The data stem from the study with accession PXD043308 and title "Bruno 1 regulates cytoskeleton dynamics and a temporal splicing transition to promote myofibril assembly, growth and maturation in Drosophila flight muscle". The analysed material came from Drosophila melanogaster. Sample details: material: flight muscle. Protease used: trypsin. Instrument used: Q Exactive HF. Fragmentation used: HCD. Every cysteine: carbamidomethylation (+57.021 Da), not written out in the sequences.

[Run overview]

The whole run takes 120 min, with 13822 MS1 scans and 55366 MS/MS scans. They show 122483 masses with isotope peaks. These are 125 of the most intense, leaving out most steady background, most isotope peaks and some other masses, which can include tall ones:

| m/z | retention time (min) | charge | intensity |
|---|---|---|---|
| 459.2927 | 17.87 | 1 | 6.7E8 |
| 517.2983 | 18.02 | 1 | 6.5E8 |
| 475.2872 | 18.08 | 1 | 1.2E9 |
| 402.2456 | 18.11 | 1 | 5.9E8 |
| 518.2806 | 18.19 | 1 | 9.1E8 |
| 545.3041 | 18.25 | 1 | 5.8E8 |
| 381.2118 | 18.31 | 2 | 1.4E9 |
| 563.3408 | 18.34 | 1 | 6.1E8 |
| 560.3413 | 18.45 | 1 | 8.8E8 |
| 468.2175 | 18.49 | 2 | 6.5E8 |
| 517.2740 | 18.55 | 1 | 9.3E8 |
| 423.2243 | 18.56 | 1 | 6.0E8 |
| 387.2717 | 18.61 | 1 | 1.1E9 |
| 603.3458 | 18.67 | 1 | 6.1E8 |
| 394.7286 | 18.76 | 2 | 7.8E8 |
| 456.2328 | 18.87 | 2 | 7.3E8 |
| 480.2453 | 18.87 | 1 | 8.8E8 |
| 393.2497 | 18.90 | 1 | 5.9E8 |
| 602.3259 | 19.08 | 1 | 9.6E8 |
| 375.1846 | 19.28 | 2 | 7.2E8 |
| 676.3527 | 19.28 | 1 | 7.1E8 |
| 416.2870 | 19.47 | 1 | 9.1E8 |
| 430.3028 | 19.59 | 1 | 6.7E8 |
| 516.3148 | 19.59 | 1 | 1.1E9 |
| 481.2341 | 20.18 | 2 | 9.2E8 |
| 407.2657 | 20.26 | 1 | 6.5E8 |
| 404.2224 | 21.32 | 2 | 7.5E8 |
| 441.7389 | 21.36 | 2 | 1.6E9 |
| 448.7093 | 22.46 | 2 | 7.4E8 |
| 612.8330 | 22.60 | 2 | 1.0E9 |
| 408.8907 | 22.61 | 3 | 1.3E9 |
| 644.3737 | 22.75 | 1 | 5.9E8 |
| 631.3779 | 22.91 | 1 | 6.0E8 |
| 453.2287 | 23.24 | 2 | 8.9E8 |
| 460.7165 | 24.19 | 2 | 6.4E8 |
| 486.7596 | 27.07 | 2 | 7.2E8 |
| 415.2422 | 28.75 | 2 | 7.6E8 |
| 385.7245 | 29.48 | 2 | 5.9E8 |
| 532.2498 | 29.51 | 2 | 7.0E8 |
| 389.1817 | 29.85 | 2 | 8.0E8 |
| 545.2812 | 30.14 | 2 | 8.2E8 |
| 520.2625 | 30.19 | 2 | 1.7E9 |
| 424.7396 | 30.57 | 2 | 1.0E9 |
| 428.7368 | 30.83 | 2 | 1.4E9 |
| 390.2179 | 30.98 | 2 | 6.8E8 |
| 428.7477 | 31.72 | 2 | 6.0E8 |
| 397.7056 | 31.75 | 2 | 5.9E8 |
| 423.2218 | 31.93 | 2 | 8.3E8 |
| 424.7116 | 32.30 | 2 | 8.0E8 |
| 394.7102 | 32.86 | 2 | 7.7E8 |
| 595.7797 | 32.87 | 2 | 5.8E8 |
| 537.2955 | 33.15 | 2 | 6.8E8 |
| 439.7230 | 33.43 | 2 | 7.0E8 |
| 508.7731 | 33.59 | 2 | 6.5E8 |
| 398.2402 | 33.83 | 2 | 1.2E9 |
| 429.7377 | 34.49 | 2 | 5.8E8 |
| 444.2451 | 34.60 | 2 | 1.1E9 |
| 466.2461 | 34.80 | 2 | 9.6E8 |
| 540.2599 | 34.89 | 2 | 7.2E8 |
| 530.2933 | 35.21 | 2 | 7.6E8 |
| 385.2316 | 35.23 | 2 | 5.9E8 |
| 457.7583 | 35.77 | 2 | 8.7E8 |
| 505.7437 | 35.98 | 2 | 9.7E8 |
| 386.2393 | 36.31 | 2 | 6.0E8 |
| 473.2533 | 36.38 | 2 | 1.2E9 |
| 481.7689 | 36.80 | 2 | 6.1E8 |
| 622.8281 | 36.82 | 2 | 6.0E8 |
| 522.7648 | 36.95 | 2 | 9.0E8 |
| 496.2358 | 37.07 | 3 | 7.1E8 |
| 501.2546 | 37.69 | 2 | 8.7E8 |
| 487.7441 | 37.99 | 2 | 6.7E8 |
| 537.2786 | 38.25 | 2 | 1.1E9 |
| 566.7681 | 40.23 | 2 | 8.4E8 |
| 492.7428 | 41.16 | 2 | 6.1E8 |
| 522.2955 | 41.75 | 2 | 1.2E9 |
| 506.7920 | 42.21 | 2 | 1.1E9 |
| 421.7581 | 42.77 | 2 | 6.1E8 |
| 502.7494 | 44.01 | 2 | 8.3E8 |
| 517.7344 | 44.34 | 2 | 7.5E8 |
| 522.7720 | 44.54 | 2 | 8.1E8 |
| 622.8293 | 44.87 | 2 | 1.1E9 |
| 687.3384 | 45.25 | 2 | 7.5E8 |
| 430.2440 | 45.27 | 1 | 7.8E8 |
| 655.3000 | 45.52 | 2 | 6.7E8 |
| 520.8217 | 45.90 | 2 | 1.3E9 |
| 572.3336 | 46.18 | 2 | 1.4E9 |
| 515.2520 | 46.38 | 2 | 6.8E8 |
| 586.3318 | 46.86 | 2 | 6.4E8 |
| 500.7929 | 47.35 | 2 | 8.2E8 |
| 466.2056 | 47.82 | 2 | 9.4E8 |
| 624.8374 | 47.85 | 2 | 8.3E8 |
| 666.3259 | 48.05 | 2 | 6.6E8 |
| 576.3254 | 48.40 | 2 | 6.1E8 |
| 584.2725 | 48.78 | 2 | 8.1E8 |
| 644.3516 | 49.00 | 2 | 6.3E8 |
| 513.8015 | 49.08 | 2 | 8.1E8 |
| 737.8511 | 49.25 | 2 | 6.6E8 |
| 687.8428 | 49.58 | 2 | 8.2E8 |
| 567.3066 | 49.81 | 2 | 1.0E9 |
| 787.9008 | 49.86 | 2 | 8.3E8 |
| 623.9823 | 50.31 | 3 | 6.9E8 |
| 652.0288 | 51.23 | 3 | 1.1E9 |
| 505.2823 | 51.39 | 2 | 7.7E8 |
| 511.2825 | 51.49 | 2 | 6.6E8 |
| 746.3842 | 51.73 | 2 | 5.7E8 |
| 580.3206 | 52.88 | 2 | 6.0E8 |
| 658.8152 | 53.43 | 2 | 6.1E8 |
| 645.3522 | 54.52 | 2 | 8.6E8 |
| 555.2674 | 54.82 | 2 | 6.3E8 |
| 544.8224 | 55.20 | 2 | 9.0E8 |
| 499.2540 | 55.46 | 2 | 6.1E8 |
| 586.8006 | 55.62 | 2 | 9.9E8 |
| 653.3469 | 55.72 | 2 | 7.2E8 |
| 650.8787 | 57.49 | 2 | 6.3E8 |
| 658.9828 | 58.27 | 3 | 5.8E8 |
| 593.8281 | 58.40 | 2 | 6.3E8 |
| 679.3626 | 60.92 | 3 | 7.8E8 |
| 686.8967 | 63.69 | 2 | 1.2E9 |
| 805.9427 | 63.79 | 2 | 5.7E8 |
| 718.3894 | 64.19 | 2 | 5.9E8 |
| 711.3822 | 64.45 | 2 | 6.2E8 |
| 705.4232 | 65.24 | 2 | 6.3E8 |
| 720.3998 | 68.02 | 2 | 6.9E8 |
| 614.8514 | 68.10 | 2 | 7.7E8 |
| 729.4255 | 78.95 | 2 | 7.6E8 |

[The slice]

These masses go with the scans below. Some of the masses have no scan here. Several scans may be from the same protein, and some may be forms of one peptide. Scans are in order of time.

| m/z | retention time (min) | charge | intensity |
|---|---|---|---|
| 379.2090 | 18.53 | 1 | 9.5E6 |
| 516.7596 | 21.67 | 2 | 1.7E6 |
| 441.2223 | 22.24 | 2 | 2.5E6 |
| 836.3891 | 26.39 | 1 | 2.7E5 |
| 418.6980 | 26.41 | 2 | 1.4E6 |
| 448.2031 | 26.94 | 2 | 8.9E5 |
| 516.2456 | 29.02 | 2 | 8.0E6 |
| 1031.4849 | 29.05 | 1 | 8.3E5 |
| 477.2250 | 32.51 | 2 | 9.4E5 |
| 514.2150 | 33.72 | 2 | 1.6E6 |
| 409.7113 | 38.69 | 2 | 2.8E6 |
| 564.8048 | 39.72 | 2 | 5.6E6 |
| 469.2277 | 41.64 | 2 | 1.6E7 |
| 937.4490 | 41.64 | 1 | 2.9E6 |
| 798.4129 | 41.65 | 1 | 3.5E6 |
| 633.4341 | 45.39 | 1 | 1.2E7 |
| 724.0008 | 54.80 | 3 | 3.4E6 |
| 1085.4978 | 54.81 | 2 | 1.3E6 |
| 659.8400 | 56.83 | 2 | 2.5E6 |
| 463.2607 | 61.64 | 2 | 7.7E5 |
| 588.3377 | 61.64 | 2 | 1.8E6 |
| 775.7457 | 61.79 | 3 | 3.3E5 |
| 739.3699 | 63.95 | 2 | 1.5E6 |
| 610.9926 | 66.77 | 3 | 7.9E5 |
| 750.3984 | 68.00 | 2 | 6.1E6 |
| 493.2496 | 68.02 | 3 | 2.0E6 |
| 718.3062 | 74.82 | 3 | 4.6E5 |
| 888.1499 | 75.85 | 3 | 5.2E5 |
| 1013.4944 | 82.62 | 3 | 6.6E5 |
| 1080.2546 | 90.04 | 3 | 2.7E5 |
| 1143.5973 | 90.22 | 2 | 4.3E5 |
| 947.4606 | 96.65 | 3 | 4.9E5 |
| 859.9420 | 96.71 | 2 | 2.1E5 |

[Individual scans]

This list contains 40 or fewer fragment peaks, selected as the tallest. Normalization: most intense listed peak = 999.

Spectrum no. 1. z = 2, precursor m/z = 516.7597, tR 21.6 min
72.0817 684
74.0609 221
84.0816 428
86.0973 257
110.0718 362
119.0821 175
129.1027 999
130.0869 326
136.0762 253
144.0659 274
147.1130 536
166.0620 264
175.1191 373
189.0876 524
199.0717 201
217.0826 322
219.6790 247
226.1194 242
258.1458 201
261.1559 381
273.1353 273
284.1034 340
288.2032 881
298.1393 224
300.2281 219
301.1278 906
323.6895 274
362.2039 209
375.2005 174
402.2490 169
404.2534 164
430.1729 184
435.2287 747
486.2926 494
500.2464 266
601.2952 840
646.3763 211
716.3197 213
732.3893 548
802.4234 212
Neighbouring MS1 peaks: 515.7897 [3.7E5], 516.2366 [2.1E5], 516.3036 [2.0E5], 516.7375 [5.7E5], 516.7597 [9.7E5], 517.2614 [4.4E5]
Ion assignments: 147.11 is y(1), 261.16 is y(2), 362.20 is y(3), 732.39 is y(6), 435.23 is y(7)^2+, 301.13 is b(2), 430.17 is b(3), 129.10 is y(1)-H2O, 130.09 is y(1)-NH3, 273.14 is a(2), 74.06 is T immonium, 84.08 is K-NH3 immonium, 86.10 is L/I immonium, 110.07 is H immonium, 136.08 is Y immonium
Assignment: YHEQLTNK
Estimated confidence: high
Other contenders: nothing close

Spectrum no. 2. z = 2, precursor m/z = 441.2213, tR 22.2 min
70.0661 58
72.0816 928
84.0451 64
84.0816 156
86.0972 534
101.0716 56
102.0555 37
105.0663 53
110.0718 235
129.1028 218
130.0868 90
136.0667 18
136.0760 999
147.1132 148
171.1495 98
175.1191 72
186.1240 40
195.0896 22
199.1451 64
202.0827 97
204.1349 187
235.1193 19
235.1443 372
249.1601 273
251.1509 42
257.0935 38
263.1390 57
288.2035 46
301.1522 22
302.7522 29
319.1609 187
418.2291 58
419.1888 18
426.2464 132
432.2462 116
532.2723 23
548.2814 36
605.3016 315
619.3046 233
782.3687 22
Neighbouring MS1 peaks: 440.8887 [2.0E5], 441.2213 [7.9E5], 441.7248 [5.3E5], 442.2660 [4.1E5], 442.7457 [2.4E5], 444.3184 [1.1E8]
Ion assignments: 147.11 is y(1), 204.13 is y(2), 319.16 is y(3), 418.23 is y(4), 532.27 is y(5), 619.30 is y(6), 782.37 is y(7), 263.14 is b(2), 129.10 is y(1)-H2O, 130.09 is y(1)-NH3, 186.12 is y(2)-H2O, 301.15 is y(3)-H2O, 235.14 is a(2), 202.08 is internal-SN, 72.08 is V immonium, 84.08 is K-NH3 immonium, 136.08 is Y immonium
Assignment: VYSNVDGK
Estimated confidence: high
Other contenders: nothing close

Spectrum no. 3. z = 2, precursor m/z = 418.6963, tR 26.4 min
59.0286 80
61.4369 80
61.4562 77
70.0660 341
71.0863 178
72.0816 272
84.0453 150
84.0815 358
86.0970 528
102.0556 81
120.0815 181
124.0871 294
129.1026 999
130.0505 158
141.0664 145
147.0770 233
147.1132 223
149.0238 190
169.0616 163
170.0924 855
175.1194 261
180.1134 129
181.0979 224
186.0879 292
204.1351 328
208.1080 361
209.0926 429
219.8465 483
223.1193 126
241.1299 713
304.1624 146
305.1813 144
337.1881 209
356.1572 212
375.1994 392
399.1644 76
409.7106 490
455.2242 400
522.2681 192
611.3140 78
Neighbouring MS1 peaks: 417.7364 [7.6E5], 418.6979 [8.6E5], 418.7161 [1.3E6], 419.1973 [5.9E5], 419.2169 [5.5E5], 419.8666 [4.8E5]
Ion assignments: 175.12 is y(1), 304.16 is y(2), 375.20 is y(3), 522.27 is y(4), 186.09 is b(2), 169.06 is b(2)-NH3, 84.05 is E-H2O immonium, 102.06 is E immonium, 120.08 is F immonium
Assignment: ANEFAER
Estimated confidence: fairly high
Other contenders: nothing close

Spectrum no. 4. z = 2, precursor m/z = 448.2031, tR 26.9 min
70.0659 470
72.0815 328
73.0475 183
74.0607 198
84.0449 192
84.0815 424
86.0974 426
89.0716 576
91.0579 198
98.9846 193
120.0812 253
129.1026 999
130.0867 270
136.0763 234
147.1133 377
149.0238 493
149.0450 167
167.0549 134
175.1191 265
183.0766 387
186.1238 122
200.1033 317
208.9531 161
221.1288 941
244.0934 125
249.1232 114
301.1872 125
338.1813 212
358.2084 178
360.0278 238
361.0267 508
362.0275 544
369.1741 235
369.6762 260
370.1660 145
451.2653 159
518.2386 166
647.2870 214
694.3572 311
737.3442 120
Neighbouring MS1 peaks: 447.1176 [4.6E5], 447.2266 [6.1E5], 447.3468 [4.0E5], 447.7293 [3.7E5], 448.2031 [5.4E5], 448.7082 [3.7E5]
Ion assignments: 147.11 is y(1), 301.19 is y(3), 358.21 is y(4), 518.24 is y(5), 647.29 is y(6), 249.12 is b(2), 129.10 is y(1)-H2O, 130.09 is y(1)-NH3, 186.12 is y(2)-H2O, 74.06 is a(1), 221.13 is a(2), 70.07 is P immonium, 84.04 is E-H2O immonium, 84.08 is K-NH3 immonium, 120.08 is F immonium
Assignment: TFECGPGK
Estimated confidence: high
Other contenders: nothing close

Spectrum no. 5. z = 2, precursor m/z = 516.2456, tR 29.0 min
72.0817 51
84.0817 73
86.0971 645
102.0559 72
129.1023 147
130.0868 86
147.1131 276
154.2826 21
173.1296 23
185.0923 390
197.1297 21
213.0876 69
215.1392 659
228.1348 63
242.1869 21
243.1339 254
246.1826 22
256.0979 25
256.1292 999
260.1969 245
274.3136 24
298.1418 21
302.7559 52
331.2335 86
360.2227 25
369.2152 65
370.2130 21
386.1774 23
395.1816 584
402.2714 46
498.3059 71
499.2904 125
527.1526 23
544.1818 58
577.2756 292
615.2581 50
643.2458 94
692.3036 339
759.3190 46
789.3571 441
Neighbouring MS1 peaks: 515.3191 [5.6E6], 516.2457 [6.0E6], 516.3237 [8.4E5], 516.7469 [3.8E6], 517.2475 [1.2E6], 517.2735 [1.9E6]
Ion assignments: 147.11 is y(1), 246.18 is y(2), 360.22 is y(3), 577.28 is y(5), 692.30 is y(6), 789.36 is y(7), 395.18 is y(7)^2+, 243.13 is b(2), 129.10 is y(1)-H2O, 130.09 is y(1)-NH3, 386.18 is y(7)-H2O^2+, 215.14 is a(2), 185.09 is internal-PD-CO, 213.09 is internal-PD, 544.18 is internal-PDGCN, 643.25 is internal-PDGCNV, 72.08 is V immonium, 84.08 is K-NH3 immonium, 86.10 is L/I immonium, 102.06 is E immonium
Assignment: LEPDGCNVK
Estimated confidence: high
Other contenders: nothing close

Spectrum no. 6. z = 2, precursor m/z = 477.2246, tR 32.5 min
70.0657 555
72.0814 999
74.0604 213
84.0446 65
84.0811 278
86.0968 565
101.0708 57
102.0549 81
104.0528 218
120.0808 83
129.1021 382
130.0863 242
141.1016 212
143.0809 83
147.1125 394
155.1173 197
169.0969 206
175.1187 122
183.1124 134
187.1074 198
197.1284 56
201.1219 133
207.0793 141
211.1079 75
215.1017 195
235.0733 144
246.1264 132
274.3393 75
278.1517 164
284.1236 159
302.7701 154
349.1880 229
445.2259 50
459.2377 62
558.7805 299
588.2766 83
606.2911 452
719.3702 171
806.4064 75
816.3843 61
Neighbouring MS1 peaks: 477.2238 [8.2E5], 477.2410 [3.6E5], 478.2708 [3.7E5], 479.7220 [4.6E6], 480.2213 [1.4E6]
Ion assignments: 147.11 is y(1), 278.15 is y(2), 349.19 is y(3), 606.29 is y(5), 719.37 is y(6), 806.41 is y(7), 235.07 is b(2), 129.10 is y(1)-H2O, 130.09 is y(1)-NH3, 459.24 is y(4)-H2O, 588.28 is y(5)-H2O, 207.08 is a(2), 445.23 is precursor-CH4SO^2+, 84.04 is E-H2O immonium, 84.08 is K-NH3 immonium, 86.10 is L/I immonium, 101.07 is Q immonium, 102.05 is E immonium, 104.05 is M immonium
Assignment: M[+15.9949]SIEQAMK
Estimated confidence: high
Other contenders: nothing close

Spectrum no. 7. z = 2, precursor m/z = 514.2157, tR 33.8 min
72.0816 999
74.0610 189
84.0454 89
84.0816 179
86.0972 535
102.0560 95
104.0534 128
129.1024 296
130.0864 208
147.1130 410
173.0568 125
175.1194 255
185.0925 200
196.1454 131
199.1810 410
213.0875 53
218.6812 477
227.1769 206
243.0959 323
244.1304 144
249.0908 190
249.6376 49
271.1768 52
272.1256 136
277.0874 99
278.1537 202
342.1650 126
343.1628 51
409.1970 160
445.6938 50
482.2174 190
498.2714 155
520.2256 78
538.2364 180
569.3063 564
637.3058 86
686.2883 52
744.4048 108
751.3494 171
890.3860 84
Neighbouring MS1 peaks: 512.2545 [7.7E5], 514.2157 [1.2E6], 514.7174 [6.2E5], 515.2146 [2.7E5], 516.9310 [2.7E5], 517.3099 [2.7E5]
Ion assignments: 147.11 is y(1), 278.15 is y(2), 409.20 is y(3), 538.24 is y(4), 637.31 is y(5), 751.35 is y(6), 277.09 is b(2), 129.10 is y(1)-H2O, 130.09 is y(1)-NH3, 520.23 is y(4)-H2O, 213.09 is b(2)-CH4SO, 249.09 is a(2), 482.22 is precursor-CH4SO^2+, 343.16 is internal-ENV, 72.08 is V immonium, 84.05 is E-H2O immonium, 84.08 is K-NH3 immonium, 102.06 is E immonium, 104.05 is M immonium
Assignment: M[+15.9949]ENVEMMK
Estimated confidence: high
Other contenders: nothing close

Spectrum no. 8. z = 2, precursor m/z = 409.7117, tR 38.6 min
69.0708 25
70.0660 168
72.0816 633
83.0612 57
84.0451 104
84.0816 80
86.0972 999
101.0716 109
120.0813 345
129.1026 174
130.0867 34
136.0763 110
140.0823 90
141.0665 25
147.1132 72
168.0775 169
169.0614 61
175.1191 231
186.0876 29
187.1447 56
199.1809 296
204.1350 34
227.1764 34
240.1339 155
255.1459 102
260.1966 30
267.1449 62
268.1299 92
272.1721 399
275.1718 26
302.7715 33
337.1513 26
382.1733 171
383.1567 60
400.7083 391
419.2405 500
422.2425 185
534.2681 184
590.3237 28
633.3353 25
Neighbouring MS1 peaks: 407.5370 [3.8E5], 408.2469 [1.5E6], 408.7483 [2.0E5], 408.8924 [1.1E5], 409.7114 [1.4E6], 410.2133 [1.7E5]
Ion assignments: 175.12 is y(1), 272.17 is y(2), 419.24 is y(3), 534.27 is y(4), 633.34 is y(5), 186.09 is b(2), 255.15 is y(2)-NH3, 168.08 is b(2)-H2O, 169.06 is b(2)-NH3, 267.14 is b(3)-H2O, 268.13 is b(3)-NH3, 382.17 is b(4)-H2O, 383.16 is b(4)-NH3, 101.07 is a(1), 400.71 is precursor-H2O^2+, 70.07 is P immonium, 72.08 is V immonium, 84.05 is Q-NH3 immonium, 120.08 is F immonium
Assignment: QGVDFPR
Estimated confidence: high
Other contenders: nothing close

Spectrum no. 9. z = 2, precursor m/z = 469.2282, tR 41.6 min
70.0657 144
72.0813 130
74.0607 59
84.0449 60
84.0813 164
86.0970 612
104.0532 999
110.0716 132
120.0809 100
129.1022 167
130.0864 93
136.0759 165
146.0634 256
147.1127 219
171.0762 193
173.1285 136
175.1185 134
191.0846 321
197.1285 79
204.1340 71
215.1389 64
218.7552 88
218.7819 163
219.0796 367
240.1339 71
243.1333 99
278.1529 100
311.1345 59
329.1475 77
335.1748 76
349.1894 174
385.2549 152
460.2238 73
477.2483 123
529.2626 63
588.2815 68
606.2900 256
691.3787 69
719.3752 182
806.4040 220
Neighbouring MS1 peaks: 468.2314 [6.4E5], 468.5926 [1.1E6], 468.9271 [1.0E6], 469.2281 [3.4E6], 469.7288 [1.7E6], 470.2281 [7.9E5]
Relative to scan 6, this peptide measures about 15.99 Da lighter. Recurring here: scan 6's y(1), y(2), y(3), y(5), y(6) and y(7). Moved by the same mass: that scan's b(2) to 219.08.
Ion assignments: 147.11 is y(1), 278.15 is y(2), 349.19 is y(3), 477.25 is y(4), 606.29 is y(5), 719.38 is y(6), 806.40 is y(7), 219.08 is b(2), 129.10 is y(1)-H2O, 130.09 is y(1)-NH3, 588.28 is y(5)-H2O, 191.08 is a(2), 460.22 is precursor-H2O^2+, 215.14 is internal-IE-CO, 243.13 is internal-IE, 311.13 is internal-EQA-H2O, 329.15 is internal-EQA, 84.04 is E-H2O immonium, 84.08 is K-NH3 immonium, 86.10 is L/I immonium, 104.05 is M immonium
Assignment: MSIEQAMK
Estimated confidence: high
Other contenders: nothing close

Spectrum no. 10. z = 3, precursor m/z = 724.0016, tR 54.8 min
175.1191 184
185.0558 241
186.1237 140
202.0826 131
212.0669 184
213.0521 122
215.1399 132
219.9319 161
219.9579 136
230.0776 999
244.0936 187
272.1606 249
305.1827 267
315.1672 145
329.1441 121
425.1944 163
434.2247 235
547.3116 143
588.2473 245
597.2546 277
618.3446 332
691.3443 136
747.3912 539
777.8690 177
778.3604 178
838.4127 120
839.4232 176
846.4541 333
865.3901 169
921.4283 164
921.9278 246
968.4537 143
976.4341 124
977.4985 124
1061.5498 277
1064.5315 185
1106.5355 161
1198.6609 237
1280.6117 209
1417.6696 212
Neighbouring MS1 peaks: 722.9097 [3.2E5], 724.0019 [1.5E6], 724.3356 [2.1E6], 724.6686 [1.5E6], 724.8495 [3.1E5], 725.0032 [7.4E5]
Ion assignments: 305.18 is y(3), 434.22 is y(4), 547.31 is y(5), 618.34 is y(6), 747.39 is y(7), 846.45 is y(8), 977.50 is y(9), 1064.53 is y(10), 1280.61 is y(12), 1417.67 is y(13), 777.87 is y(14)^2+, 921.43 is y(16)^2+, 230.08 is b(2), 329.14 is b(3), 597.25 is b(10)^2+, 212.07 is b(2)-H2O, 213.05 is b(2)-NH3, 588.25 is b(10)-H2O^2+, 202.08 is a(2), 315.17 is internal-NVT, 425.19 is internal-TWH, 921.93 is y(16)^2+ isotope
Assignment: DNVTWHHSESMVEAIESAK
Estimated confidence: high
Other contenders: nothing close

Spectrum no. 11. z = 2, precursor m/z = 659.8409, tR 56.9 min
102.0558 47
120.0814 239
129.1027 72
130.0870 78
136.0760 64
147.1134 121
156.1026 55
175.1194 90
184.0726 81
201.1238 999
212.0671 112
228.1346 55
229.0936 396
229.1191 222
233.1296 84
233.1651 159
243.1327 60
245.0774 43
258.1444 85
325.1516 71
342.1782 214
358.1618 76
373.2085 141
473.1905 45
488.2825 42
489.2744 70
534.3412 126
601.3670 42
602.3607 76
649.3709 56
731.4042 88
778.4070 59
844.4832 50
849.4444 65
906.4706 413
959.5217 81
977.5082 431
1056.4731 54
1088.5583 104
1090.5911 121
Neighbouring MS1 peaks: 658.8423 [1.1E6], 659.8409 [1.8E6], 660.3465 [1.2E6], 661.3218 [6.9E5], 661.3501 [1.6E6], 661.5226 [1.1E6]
Ion assignments: 175.12 is y(1), 534.34 is y(4), 649.37 is y(5), 778.41 is y(6), 849.44 is y(7), 906.47 is y(8), 977.51 is y(9), 1090.59 is y(10), 229.09 is b(2), 342.18 is b(3), 212.07 is b(2)-NH3, 325.15 is b(3)-NH3, 228.13 is internal-NL, 245.08 is internal-ED, 102.06 is E immonium, 120.08 is F immonium
Assignment: NNLAGAEDLFVR
Estimated confidence: high
Other contenders: nothing close
Apparently also in the isolation window: DIEDLELNVQK [z=2] - 147.11 is y(1), 229.12 is b(2), 358.16 is b(3), 473.19 is b(4), 488.28 is y(4), 601.37 is y(5)

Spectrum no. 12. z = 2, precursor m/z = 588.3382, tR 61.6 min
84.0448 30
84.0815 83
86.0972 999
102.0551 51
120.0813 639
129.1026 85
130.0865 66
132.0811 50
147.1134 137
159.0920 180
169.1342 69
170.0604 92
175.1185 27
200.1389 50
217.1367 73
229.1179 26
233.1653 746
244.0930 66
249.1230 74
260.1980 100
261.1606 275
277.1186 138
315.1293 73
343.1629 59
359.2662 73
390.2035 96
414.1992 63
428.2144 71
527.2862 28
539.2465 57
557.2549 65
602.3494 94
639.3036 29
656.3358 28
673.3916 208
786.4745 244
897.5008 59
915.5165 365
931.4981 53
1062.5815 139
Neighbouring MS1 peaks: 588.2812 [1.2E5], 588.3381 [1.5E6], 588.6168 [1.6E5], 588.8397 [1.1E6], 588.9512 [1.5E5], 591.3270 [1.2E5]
Ion assignments: 147.11 is y(1), 260.20 is y(2), 359.27 is y(3), 602.35 is y(5), 673.39 is y(6), 786.47 is y(7), 915.52 is y(8), 1062.58 is y(9), 261.16 is b(2), 390.20 is b(3), 129.10 is y(1)-H2O, 130.09 is y(1)-NH3, 897.50 is y(8)-H2O, 233.17 is a(2), 229.12 is internal-EV, 244.09 is internal-NE, 249.12 is internal-FE-CO, 277.12 is internal-FE, 315.13 is internal-ANE, 343.16 is internal-NEV, 414.20 is internal-ANEV, 428.21 is internal-ELAN, 84.04 is E-H2O immonium, 84.08 is K-NH3 immonium, 86.10 is L/I immonium, 102.06 is E immonium, 120.08 is F immonium
Assignment: IFELANEVLK
Estimated confidence: high
Other contenders: nothing close

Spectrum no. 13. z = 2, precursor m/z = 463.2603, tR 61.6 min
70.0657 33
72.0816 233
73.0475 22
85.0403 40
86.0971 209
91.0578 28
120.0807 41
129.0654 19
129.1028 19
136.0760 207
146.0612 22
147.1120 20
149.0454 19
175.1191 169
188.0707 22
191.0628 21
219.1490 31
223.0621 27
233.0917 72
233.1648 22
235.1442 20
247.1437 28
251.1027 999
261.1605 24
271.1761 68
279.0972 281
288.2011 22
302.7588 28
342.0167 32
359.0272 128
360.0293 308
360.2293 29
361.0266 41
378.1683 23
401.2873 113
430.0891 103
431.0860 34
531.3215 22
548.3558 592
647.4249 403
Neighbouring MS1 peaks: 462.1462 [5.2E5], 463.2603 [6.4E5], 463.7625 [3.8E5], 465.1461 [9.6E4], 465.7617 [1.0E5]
Ion assignments: 175.12 is y(1), 288.20 is y(2), 401.29 is y(3), 548.36 is y(4), 647.42 is y(5), 279.10 is b(2), 378.17 is b(3), 271.18 is y(2)-NH3, 251.10 is a(2), 219.15 is internal-VF-CO, 233.16 is internal-FL-CO, 247.14 is internal-VF, 261.16 is internal-FL, 360.23 is internal-VFL, 72.08 is V immonium, 86.10 is L/I immonium, 120.08 is F immonium, 136.08 is Y immonium
Assignment: DYVFLLR
Estimated confidence: high
Other contenders: nothing close

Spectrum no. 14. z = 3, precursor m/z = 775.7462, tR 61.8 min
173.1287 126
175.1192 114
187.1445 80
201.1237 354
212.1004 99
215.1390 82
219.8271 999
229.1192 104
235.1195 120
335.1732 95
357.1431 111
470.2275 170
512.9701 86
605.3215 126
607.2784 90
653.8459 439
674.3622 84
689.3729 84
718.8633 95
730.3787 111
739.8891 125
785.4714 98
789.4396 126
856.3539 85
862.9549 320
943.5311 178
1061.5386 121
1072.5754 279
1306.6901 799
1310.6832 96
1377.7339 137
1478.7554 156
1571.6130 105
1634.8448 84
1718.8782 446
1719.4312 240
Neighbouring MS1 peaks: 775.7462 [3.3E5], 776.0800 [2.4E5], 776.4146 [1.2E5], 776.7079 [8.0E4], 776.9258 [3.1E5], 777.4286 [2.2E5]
Ion assignments: 175.12 is y(1), 785.47 is y(8), 943.53 is y(10), 1072.58 is y(11), 605.32 is y(12)^2+, 1306.69 is y(13), 653.85 is y(13)^2+, 1377.73 is y(14), 689.37 is y(14)^2+, 1478.76 is y(15), 739.89 is y(15)^2+, 862.95 is y(17)^2+, 201.12 is b(2), 470.23 is b(5)-H2O, 730.38 is b(7)-H2O, 173.13 is a(2), 187.14 is internal-TI-CO, 215.14 is internal-TI, 235.12 is internal-PH
Assignment: ISADTIFVTAPHEASGGIIGVNR
Estimated confidence: fairly high
Other contenders: nothing close

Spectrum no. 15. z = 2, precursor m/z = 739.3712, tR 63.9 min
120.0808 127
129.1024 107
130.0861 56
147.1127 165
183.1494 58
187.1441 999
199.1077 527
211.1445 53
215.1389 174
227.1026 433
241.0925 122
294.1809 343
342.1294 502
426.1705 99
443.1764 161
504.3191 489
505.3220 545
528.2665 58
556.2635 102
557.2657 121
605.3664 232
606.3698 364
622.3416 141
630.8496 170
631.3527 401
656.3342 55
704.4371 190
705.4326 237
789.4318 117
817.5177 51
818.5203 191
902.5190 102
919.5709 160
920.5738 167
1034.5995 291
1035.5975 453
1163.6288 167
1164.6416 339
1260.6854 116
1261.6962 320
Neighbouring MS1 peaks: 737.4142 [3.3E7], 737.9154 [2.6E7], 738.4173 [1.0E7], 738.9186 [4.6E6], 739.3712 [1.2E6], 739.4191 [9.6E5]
Ion assignments: 147.11 is y(1), 789.43 is y(7), 902.52 is y(8), 129.10 is y(1)-H2O, 130.09 is y(1)-NH3, 241.09 is b(3)-H2O
Assignment: NGSMWIVNMGQLK
Estimated confidence: fairly high
Other contenders: nothing close

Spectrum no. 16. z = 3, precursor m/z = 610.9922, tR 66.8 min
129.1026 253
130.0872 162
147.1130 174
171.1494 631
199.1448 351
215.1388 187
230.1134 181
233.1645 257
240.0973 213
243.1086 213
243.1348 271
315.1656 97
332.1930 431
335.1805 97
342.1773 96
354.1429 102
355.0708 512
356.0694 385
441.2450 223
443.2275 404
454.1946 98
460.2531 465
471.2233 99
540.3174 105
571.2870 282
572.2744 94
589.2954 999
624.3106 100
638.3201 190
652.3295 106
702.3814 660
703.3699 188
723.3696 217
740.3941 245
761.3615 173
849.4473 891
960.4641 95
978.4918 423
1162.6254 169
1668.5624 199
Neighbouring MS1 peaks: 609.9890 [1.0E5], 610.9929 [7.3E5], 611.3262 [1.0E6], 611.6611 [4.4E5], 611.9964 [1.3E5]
Ion assignments: 147.11 is y(1), 332.19 is y(3), 460.25 is y(4), 589.30 is y(5), 702.38 is y(6), 849.45 is y(7), 978.49 is y(8), 1162.63 is y(10), 199.14 is b(2), 441.25 is b(5), 540.32 is b(6), 740.39 is b(8), 129.10 is y(1)-H2O, 130.09 is y(1)-NH3, 315.17 is y(3)-NH3, 443.23 is y(4)-NH3, 571.29 is y(5)-H2O, 572.27 is y(5)-NH3, 652.33 is b(7)-NH3, 723.37 is b(8)-NH3, 171.15 is a(2), 215.14 is internal-LE-CO, 243.11 is internal-QN, 243.13 is internal-LE, 342.18 is internal-VAGN
Assignment: VVAGNVEALEFLEQNAK
Estimated confidence: high
Other contenders: nothing close

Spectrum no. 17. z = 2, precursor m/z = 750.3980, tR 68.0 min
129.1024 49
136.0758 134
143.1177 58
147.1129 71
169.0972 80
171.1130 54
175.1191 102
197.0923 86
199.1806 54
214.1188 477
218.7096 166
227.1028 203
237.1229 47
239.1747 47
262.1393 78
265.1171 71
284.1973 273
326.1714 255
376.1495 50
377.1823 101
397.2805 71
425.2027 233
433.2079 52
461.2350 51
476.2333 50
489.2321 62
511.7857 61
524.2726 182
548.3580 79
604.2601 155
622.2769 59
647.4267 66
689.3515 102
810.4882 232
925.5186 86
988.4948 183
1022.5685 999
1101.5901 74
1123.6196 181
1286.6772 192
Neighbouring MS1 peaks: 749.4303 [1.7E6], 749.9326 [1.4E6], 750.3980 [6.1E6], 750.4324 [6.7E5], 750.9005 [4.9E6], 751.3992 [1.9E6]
Compared with scan 13, this peptide measures about 574.28 Da heavier. Shared peaks include that scan's y(1), y(4) and y(5).
Ion assignments: 175.12 is y(1), 548.36 is y(4), 647.43 is y(5), 810.49 is y(6), 925.52 is y(7), 1022.57 is y(8), 511.79 is y(8)^2+, 1123.62 is y(9), 1286.68 is y(10), 214.12 is b(2), 377.18 is b(3), 197.09 is b(2)-NH3, 237.12 is internal-YT-CO, 265.12 is internal-YT, 376.15 is internal-PDY, 136.08 is Y immonium
Assignment: VNYTPDYVFLLR
Estimated confidence: high
Other contenders: nothing close
Apparently also in the isolation window: GIILIGEIGGVAEEK [z=2] - 147.11 is y(1), 171.11 is b(2), 284.20 is b(3), 397.28 is b(4), 476.23 is y(4), 689.35 is y(7), 988.49 is y(10)

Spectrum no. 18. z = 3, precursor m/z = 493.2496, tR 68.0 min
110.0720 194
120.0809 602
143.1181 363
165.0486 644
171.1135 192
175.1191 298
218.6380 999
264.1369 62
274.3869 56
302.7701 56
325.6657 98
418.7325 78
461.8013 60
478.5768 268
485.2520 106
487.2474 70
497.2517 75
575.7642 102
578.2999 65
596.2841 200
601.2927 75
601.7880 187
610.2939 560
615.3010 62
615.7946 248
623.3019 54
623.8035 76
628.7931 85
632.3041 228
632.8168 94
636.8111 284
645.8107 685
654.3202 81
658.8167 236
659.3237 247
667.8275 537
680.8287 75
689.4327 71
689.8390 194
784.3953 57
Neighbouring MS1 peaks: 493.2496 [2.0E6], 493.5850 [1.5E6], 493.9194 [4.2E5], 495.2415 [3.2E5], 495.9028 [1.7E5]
Ion assignments: nothing assigned
Assignment: no reliable match

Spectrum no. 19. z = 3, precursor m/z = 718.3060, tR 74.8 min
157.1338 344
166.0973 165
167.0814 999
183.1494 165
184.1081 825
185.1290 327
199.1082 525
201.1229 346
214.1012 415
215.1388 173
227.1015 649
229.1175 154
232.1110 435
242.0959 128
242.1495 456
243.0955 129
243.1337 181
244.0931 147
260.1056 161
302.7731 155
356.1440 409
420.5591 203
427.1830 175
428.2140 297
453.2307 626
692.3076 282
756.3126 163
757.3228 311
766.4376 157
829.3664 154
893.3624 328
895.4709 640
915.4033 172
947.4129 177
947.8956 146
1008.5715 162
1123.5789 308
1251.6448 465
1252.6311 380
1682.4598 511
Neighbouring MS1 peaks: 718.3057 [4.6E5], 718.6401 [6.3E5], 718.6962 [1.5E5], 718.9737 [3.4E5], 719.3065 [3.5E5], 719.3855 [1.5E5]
Ion assignments: 756.31 is y(6), 893.36 is y(7), 947.41 is y(16)^2+, 260.11 is b(2), 757.32 is b(7), 242.10 is b(2)-H2O, 232.11 is a(2)
Assignment: QMPEEAAMQMIHAMEM[+15.9949]MK
Estimated confidence: very low
Other contenders: QMPEEAAMQMIHAMEMM[+15.9949]K, very low; QMPEEAAMQMIHAM[+15.9949]EMMK, very low
Apparently also in the isolation window: LAGADIETYLLEK [z=2] - 185.13 is b(2), 242.15 is b(3), 428.21 is b(5), 766.44 is y(6), 1008.57 is y(8), 1251.64 is y(11)

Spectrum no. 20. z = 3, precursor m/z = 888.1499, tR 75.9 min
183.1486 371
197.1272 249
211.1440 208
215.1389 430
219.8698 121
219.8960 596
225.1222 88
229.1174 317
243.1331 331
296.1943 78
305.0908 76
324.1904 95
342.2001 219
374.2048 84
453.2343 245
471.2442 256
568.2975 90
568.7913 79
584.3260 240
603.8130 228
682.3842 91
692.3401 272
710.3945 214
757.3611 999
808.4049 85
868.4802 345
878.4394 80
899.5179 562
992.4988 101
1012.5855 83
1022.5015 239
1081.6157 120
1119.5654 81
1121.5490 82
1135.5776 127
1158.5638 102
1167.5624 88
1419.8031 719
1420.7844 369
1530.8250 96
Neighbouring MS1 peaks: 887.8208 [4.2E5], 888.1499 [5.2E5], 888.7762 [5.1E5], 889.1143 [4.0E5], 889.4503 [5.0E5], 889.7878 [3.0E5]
Ion assignments: 682.38 is y(6), 868.48 is y(8), 1081.62 is y(10), 1419.80 is y(13), 710.39 is y(13)^2+, 243.13 is b(2), 342.20 is b(3), 471.24 is b(4), 584.33 is b(5), 1530.83 is y(14)-NH3, 225.12 is b(2)-H2O, 324.19 is b(3)-H2O, 453.23 is b(4)-H2O, 215.14 is a(2), 305.09 is internal-CSG
Assignment: EIVELICSGIQPLQNVSVLDHIGK via the M+1 peak
Estimated confidence: fairly high
Other contenders: nothing close

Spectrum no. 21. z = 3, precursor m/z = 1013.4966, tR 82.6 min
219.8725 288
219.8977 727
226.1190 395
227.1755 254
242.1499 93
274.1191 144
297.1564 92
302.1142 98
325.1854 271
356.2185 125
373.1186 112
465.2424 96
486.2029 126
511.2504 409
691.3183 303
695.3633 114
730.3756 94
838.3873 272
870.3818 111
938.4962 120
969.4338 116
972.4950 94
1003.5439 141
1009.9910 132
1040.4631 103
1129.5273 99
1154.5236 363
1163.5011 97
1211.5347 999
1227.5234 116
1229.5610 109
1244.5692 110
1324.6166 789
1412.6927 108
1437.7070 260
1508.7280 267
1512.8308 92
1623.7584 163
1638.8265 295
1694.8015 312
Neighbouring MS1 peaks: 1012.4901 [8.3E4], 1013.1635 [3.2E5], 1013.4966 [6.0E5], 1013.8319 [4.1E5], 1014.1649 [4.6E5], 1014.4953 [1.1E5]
Ion assignments: 691.32 is y(5), 838.39 is y(6), 969.43 is y(7), 1040.46 is y(8), 1154.52 is y(9), 1211.53 is y(10), 1324.62 is y(11), 1437.71 is y(12), 1508.73 is y(13), 1623.76 is y(14), 1694.80 is y(15), 1009.99 is y(18)^2+, 227.18 is b(2), 356.22 is b(3), 730.38 is b(6), 226.12 is internal-PQ, 297.16 is internal-APQ, 325.19 is internal-PQV, 511.25 is internal-PQVAD
Assignment: LLEM[+15.9949]NLMSAPQVADAILGNAMFTHYDR via the M+1 peak
Estimated confidence: medium
Other contenders: LLEMNLM[+15.9949]SAPQVADAILGNAMFTHYDR via the M+1 peak, very low

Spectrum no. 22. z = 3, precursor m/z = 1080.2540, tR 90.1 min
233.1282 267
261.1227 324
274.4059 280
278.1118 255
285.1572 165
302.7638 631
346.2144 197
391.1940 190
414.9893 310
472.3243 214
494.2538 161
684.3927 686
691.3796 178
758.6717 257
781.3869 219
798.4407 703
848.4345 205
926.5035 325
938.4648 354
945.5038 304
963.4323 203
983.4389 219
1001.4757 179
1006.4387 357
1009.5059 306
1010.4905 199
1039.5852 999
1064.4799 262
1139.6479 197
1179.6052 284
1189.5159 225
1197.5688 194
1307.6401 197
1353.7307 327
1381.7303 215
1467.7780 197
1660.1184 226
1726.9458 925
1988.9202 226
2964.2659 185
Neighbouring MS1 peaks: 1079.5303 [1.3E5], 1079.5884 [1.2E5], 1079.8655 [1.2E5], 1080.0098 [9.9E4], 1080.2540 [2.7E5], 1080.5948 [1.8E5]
Ion assignments: 472.32 is y(4), 684.39 is y(6), 798.44 is y(7), 926.50 is y(8), 1039.59 is y(9), 1353.73 is y(12), 1726.95 is y(15), 285.16 is b(3), 391.19 is internal-YIN
Assignment: GQVLSVTVDEEQIIPYINTVLQNPDLALR via the M+1 peak
Estimated confidence: fairly high
Other contenders: nothing close

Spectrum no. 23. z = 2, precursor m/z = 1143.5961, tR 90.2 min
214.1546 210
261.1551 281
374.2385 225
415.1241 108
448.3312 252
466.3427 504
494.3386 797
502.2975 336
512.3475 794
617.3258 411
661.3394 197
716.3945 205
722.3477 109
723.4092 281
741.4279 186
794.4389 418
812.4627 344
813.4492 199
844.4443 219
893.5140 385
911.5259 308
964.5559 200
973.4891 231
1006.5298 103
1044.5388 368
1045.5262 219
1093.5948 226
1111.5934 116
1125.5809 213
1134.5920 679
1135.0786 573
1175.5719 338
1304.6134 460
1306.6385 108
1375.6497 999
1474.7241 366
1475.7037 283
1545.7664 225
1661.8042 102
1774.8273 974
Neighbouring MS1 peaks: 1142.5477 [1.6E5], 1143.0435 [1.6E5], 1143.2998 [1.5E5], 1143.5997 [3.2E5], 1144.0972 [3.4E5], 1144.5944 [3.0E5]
Ion assignments: nothing assigned
Assignment: unknown

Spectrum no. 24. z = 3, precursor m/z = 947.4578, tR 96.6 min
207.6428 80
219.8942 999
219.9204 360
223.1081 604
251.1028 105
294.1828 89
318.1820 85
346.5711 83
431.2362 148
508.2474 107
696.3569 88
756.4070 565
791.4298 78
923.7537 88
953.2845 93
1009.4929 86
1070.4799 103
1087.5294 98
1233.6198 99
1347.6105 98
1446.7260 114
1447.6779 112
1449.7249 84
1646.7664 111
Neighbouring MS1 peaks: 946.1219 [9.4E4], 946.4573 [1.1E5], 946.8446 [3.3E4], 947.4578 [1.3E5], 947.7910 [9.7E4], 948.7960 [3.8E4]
Ion assignments: 294.18 is y(2), 431.24 is y(3), 756.41 is y(6), 1347.61 is y(11), 1446.73 is y(12), 251.10 is b(2), 223.11 is a(2), 318.18 is internal-GLF
Assignment: SYDGLFYFLSSIVNFSQDPEVHFK via the M+1 peak
Estimated confidence: low
Other contenders: SYDGLFYFLSSIVN[+0.9840]FSQDPEVHFK, very low; SYDGLFYFLSSIVNFSQ[+0.9840]DPEVHFK, very low

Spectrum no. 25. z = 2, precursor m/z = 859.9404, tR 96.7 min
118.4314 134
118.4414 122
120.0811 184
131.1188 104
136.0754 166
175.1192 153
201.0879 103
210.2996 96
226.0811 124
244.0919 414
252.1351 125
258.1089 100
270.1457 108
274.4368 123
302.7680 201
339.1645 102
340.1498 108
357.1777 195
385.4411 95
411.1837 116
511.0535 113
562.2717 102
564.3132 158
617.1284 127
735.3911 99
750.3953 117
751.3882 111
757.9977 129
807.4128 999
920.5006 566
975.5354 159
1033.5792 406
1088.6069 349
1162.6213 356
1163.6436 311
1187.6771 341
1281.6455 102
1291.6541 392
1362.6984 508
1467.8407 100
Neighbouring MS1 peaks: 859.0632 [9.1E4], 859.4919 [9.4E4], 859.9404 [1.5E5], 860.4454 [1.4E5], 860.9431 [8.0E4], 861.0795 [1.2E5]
Ion assignments: 175.12 is y(1), 564.31 is y(4), 750.40 is y(5), 807.41 is y(6), 920.50 is y(7), 1033.58 is y(8), 1162.62 is y(9), 1291.65 is y(10), 1362.70 is y(11), 244.09 is b(2), 357.18 is b(3), 226.08 is b(2)-H2O, 339.16 is b(3)-H2O, 340.15 is b(3)-NH3, 411.18 is b(4)-NH3, 201.09 is internal-AE, 120.08 is F immonium
Assignment: QDIAEELLGWFLER
Estimated confidence: high
Other contenders: nothing close

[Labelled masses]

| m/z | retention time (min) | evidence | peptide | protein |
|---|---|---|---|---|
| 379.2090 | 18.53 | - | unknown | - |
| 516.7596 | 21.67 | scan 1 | YHEQLTNK | Chc |
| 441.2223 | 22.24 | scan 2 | VYSNVDGK | beg |
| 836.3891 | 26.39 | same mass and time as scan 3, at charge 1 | ANEFAER | Chc |
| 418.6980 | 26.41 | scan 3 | ANEFAER | Chc |
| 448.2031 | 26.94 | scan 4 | TFECGPGK | beg |
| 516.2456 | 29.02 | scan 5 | LEPDGCNVK | RpL10 |
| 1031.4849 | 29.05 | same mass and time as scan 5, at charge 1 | LEPDGCNVK | RpL10 |
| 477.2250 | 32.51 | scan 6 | M[+15.9949]SIEQAMK | Fbp2 |
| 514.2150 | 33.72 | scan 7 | M[+15.9949]ENVEMMK | Fbp2 |
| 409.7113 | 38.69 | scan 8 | QGVDFPR | beg |
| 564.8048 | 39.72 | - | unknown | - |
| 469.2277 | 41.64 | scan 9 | MSIEQAMK | Fbp2 |
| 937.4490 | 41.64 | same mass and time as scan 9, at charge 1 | MSIEQAMK | Fbp2 |
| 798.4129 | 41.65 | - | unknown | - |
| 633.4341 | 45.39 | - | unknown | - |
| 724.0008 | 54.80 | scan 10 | DNVTWHHSESMVEAIESAK | Fbp2 |
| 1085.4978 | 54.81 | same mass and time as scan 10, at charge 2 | DNVTWHHSESMVEAIESAK | Fbp2 |
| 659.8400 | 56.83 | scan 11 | NNLAGAEDLFVR | Chc |
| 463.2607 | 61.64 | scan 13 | DYVFLLR | Chc |
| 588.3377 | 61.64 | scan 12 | IFELANEVLK | beg |
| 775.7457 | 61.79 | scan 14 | ISADTIFVTAPHEASGGIIGVNR | Chc |
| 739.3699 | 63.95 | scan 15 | NGSMWIVNMGQLK | a variant or close relative of Fbp2 |
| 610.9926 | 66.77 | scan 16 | VVAGNVEALEFLEQNAK | beg |
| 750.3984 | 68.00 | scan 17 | VNYTPDYVFLLR | Chc |
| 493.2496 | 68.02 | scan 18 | unknown | - |
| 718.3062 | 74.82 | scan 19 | QMPEEAAMQMIHAMEM[+15.9949]MK (only a guess) | Fbp2, if the peptide is right |
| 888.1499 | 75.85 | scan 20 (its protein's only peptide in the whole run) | EIVELICSGIQPLQNVSVLDHIGK via the M+1 peak | GstZ1 (rests on one peptide) |
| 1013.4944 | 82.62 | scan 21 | LLEM[+15.9949]NLMSAPQVADAILGNAMFTHYDR via the M+1 peak (site uncertain) | Chc |
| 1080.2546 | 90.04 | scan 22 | GQVLSVTVDEEQIIPYINTVLQNPDLALR via the M+1 peak | Chc |
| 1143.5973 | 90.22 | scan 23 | unknown | - |
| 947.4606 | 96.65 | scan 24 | SYDGLFYFLSSIVNFSQDPEVHFK via the M+1 peak (uncertain) | Chc |
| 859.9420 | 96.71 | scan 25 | QDIAEELLGWFLER | Chc |

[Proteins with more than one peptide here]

- Scans 1, 3, 11, 13, 14, 17, 21, 22, 24 and 25: 10 peptides of Clathrin heavy chain (Chc, P29742). These scans cover residues 298-320, 322-350, 355-366, 509-520, 585-611, 690-697, 708-731, 1096-1102 and 1548-1561 of its 1678 residues.
- Scans 2, 4, 8, 12 and 16: 5 peptides of Probable malonyl-CoA-acyl carrier protein transacylase, mitochondrial (beg, Q8T3L6). These scans cover residues 95-104, 242-258, 302-309 and 343-357 of its 379 residues.
- Scans 6, 7, 9, 10 and 15: 4 peptides of Fat body protein 2 (Fbp2, P54398) or of its close relatives. Scan 19 may belong here too.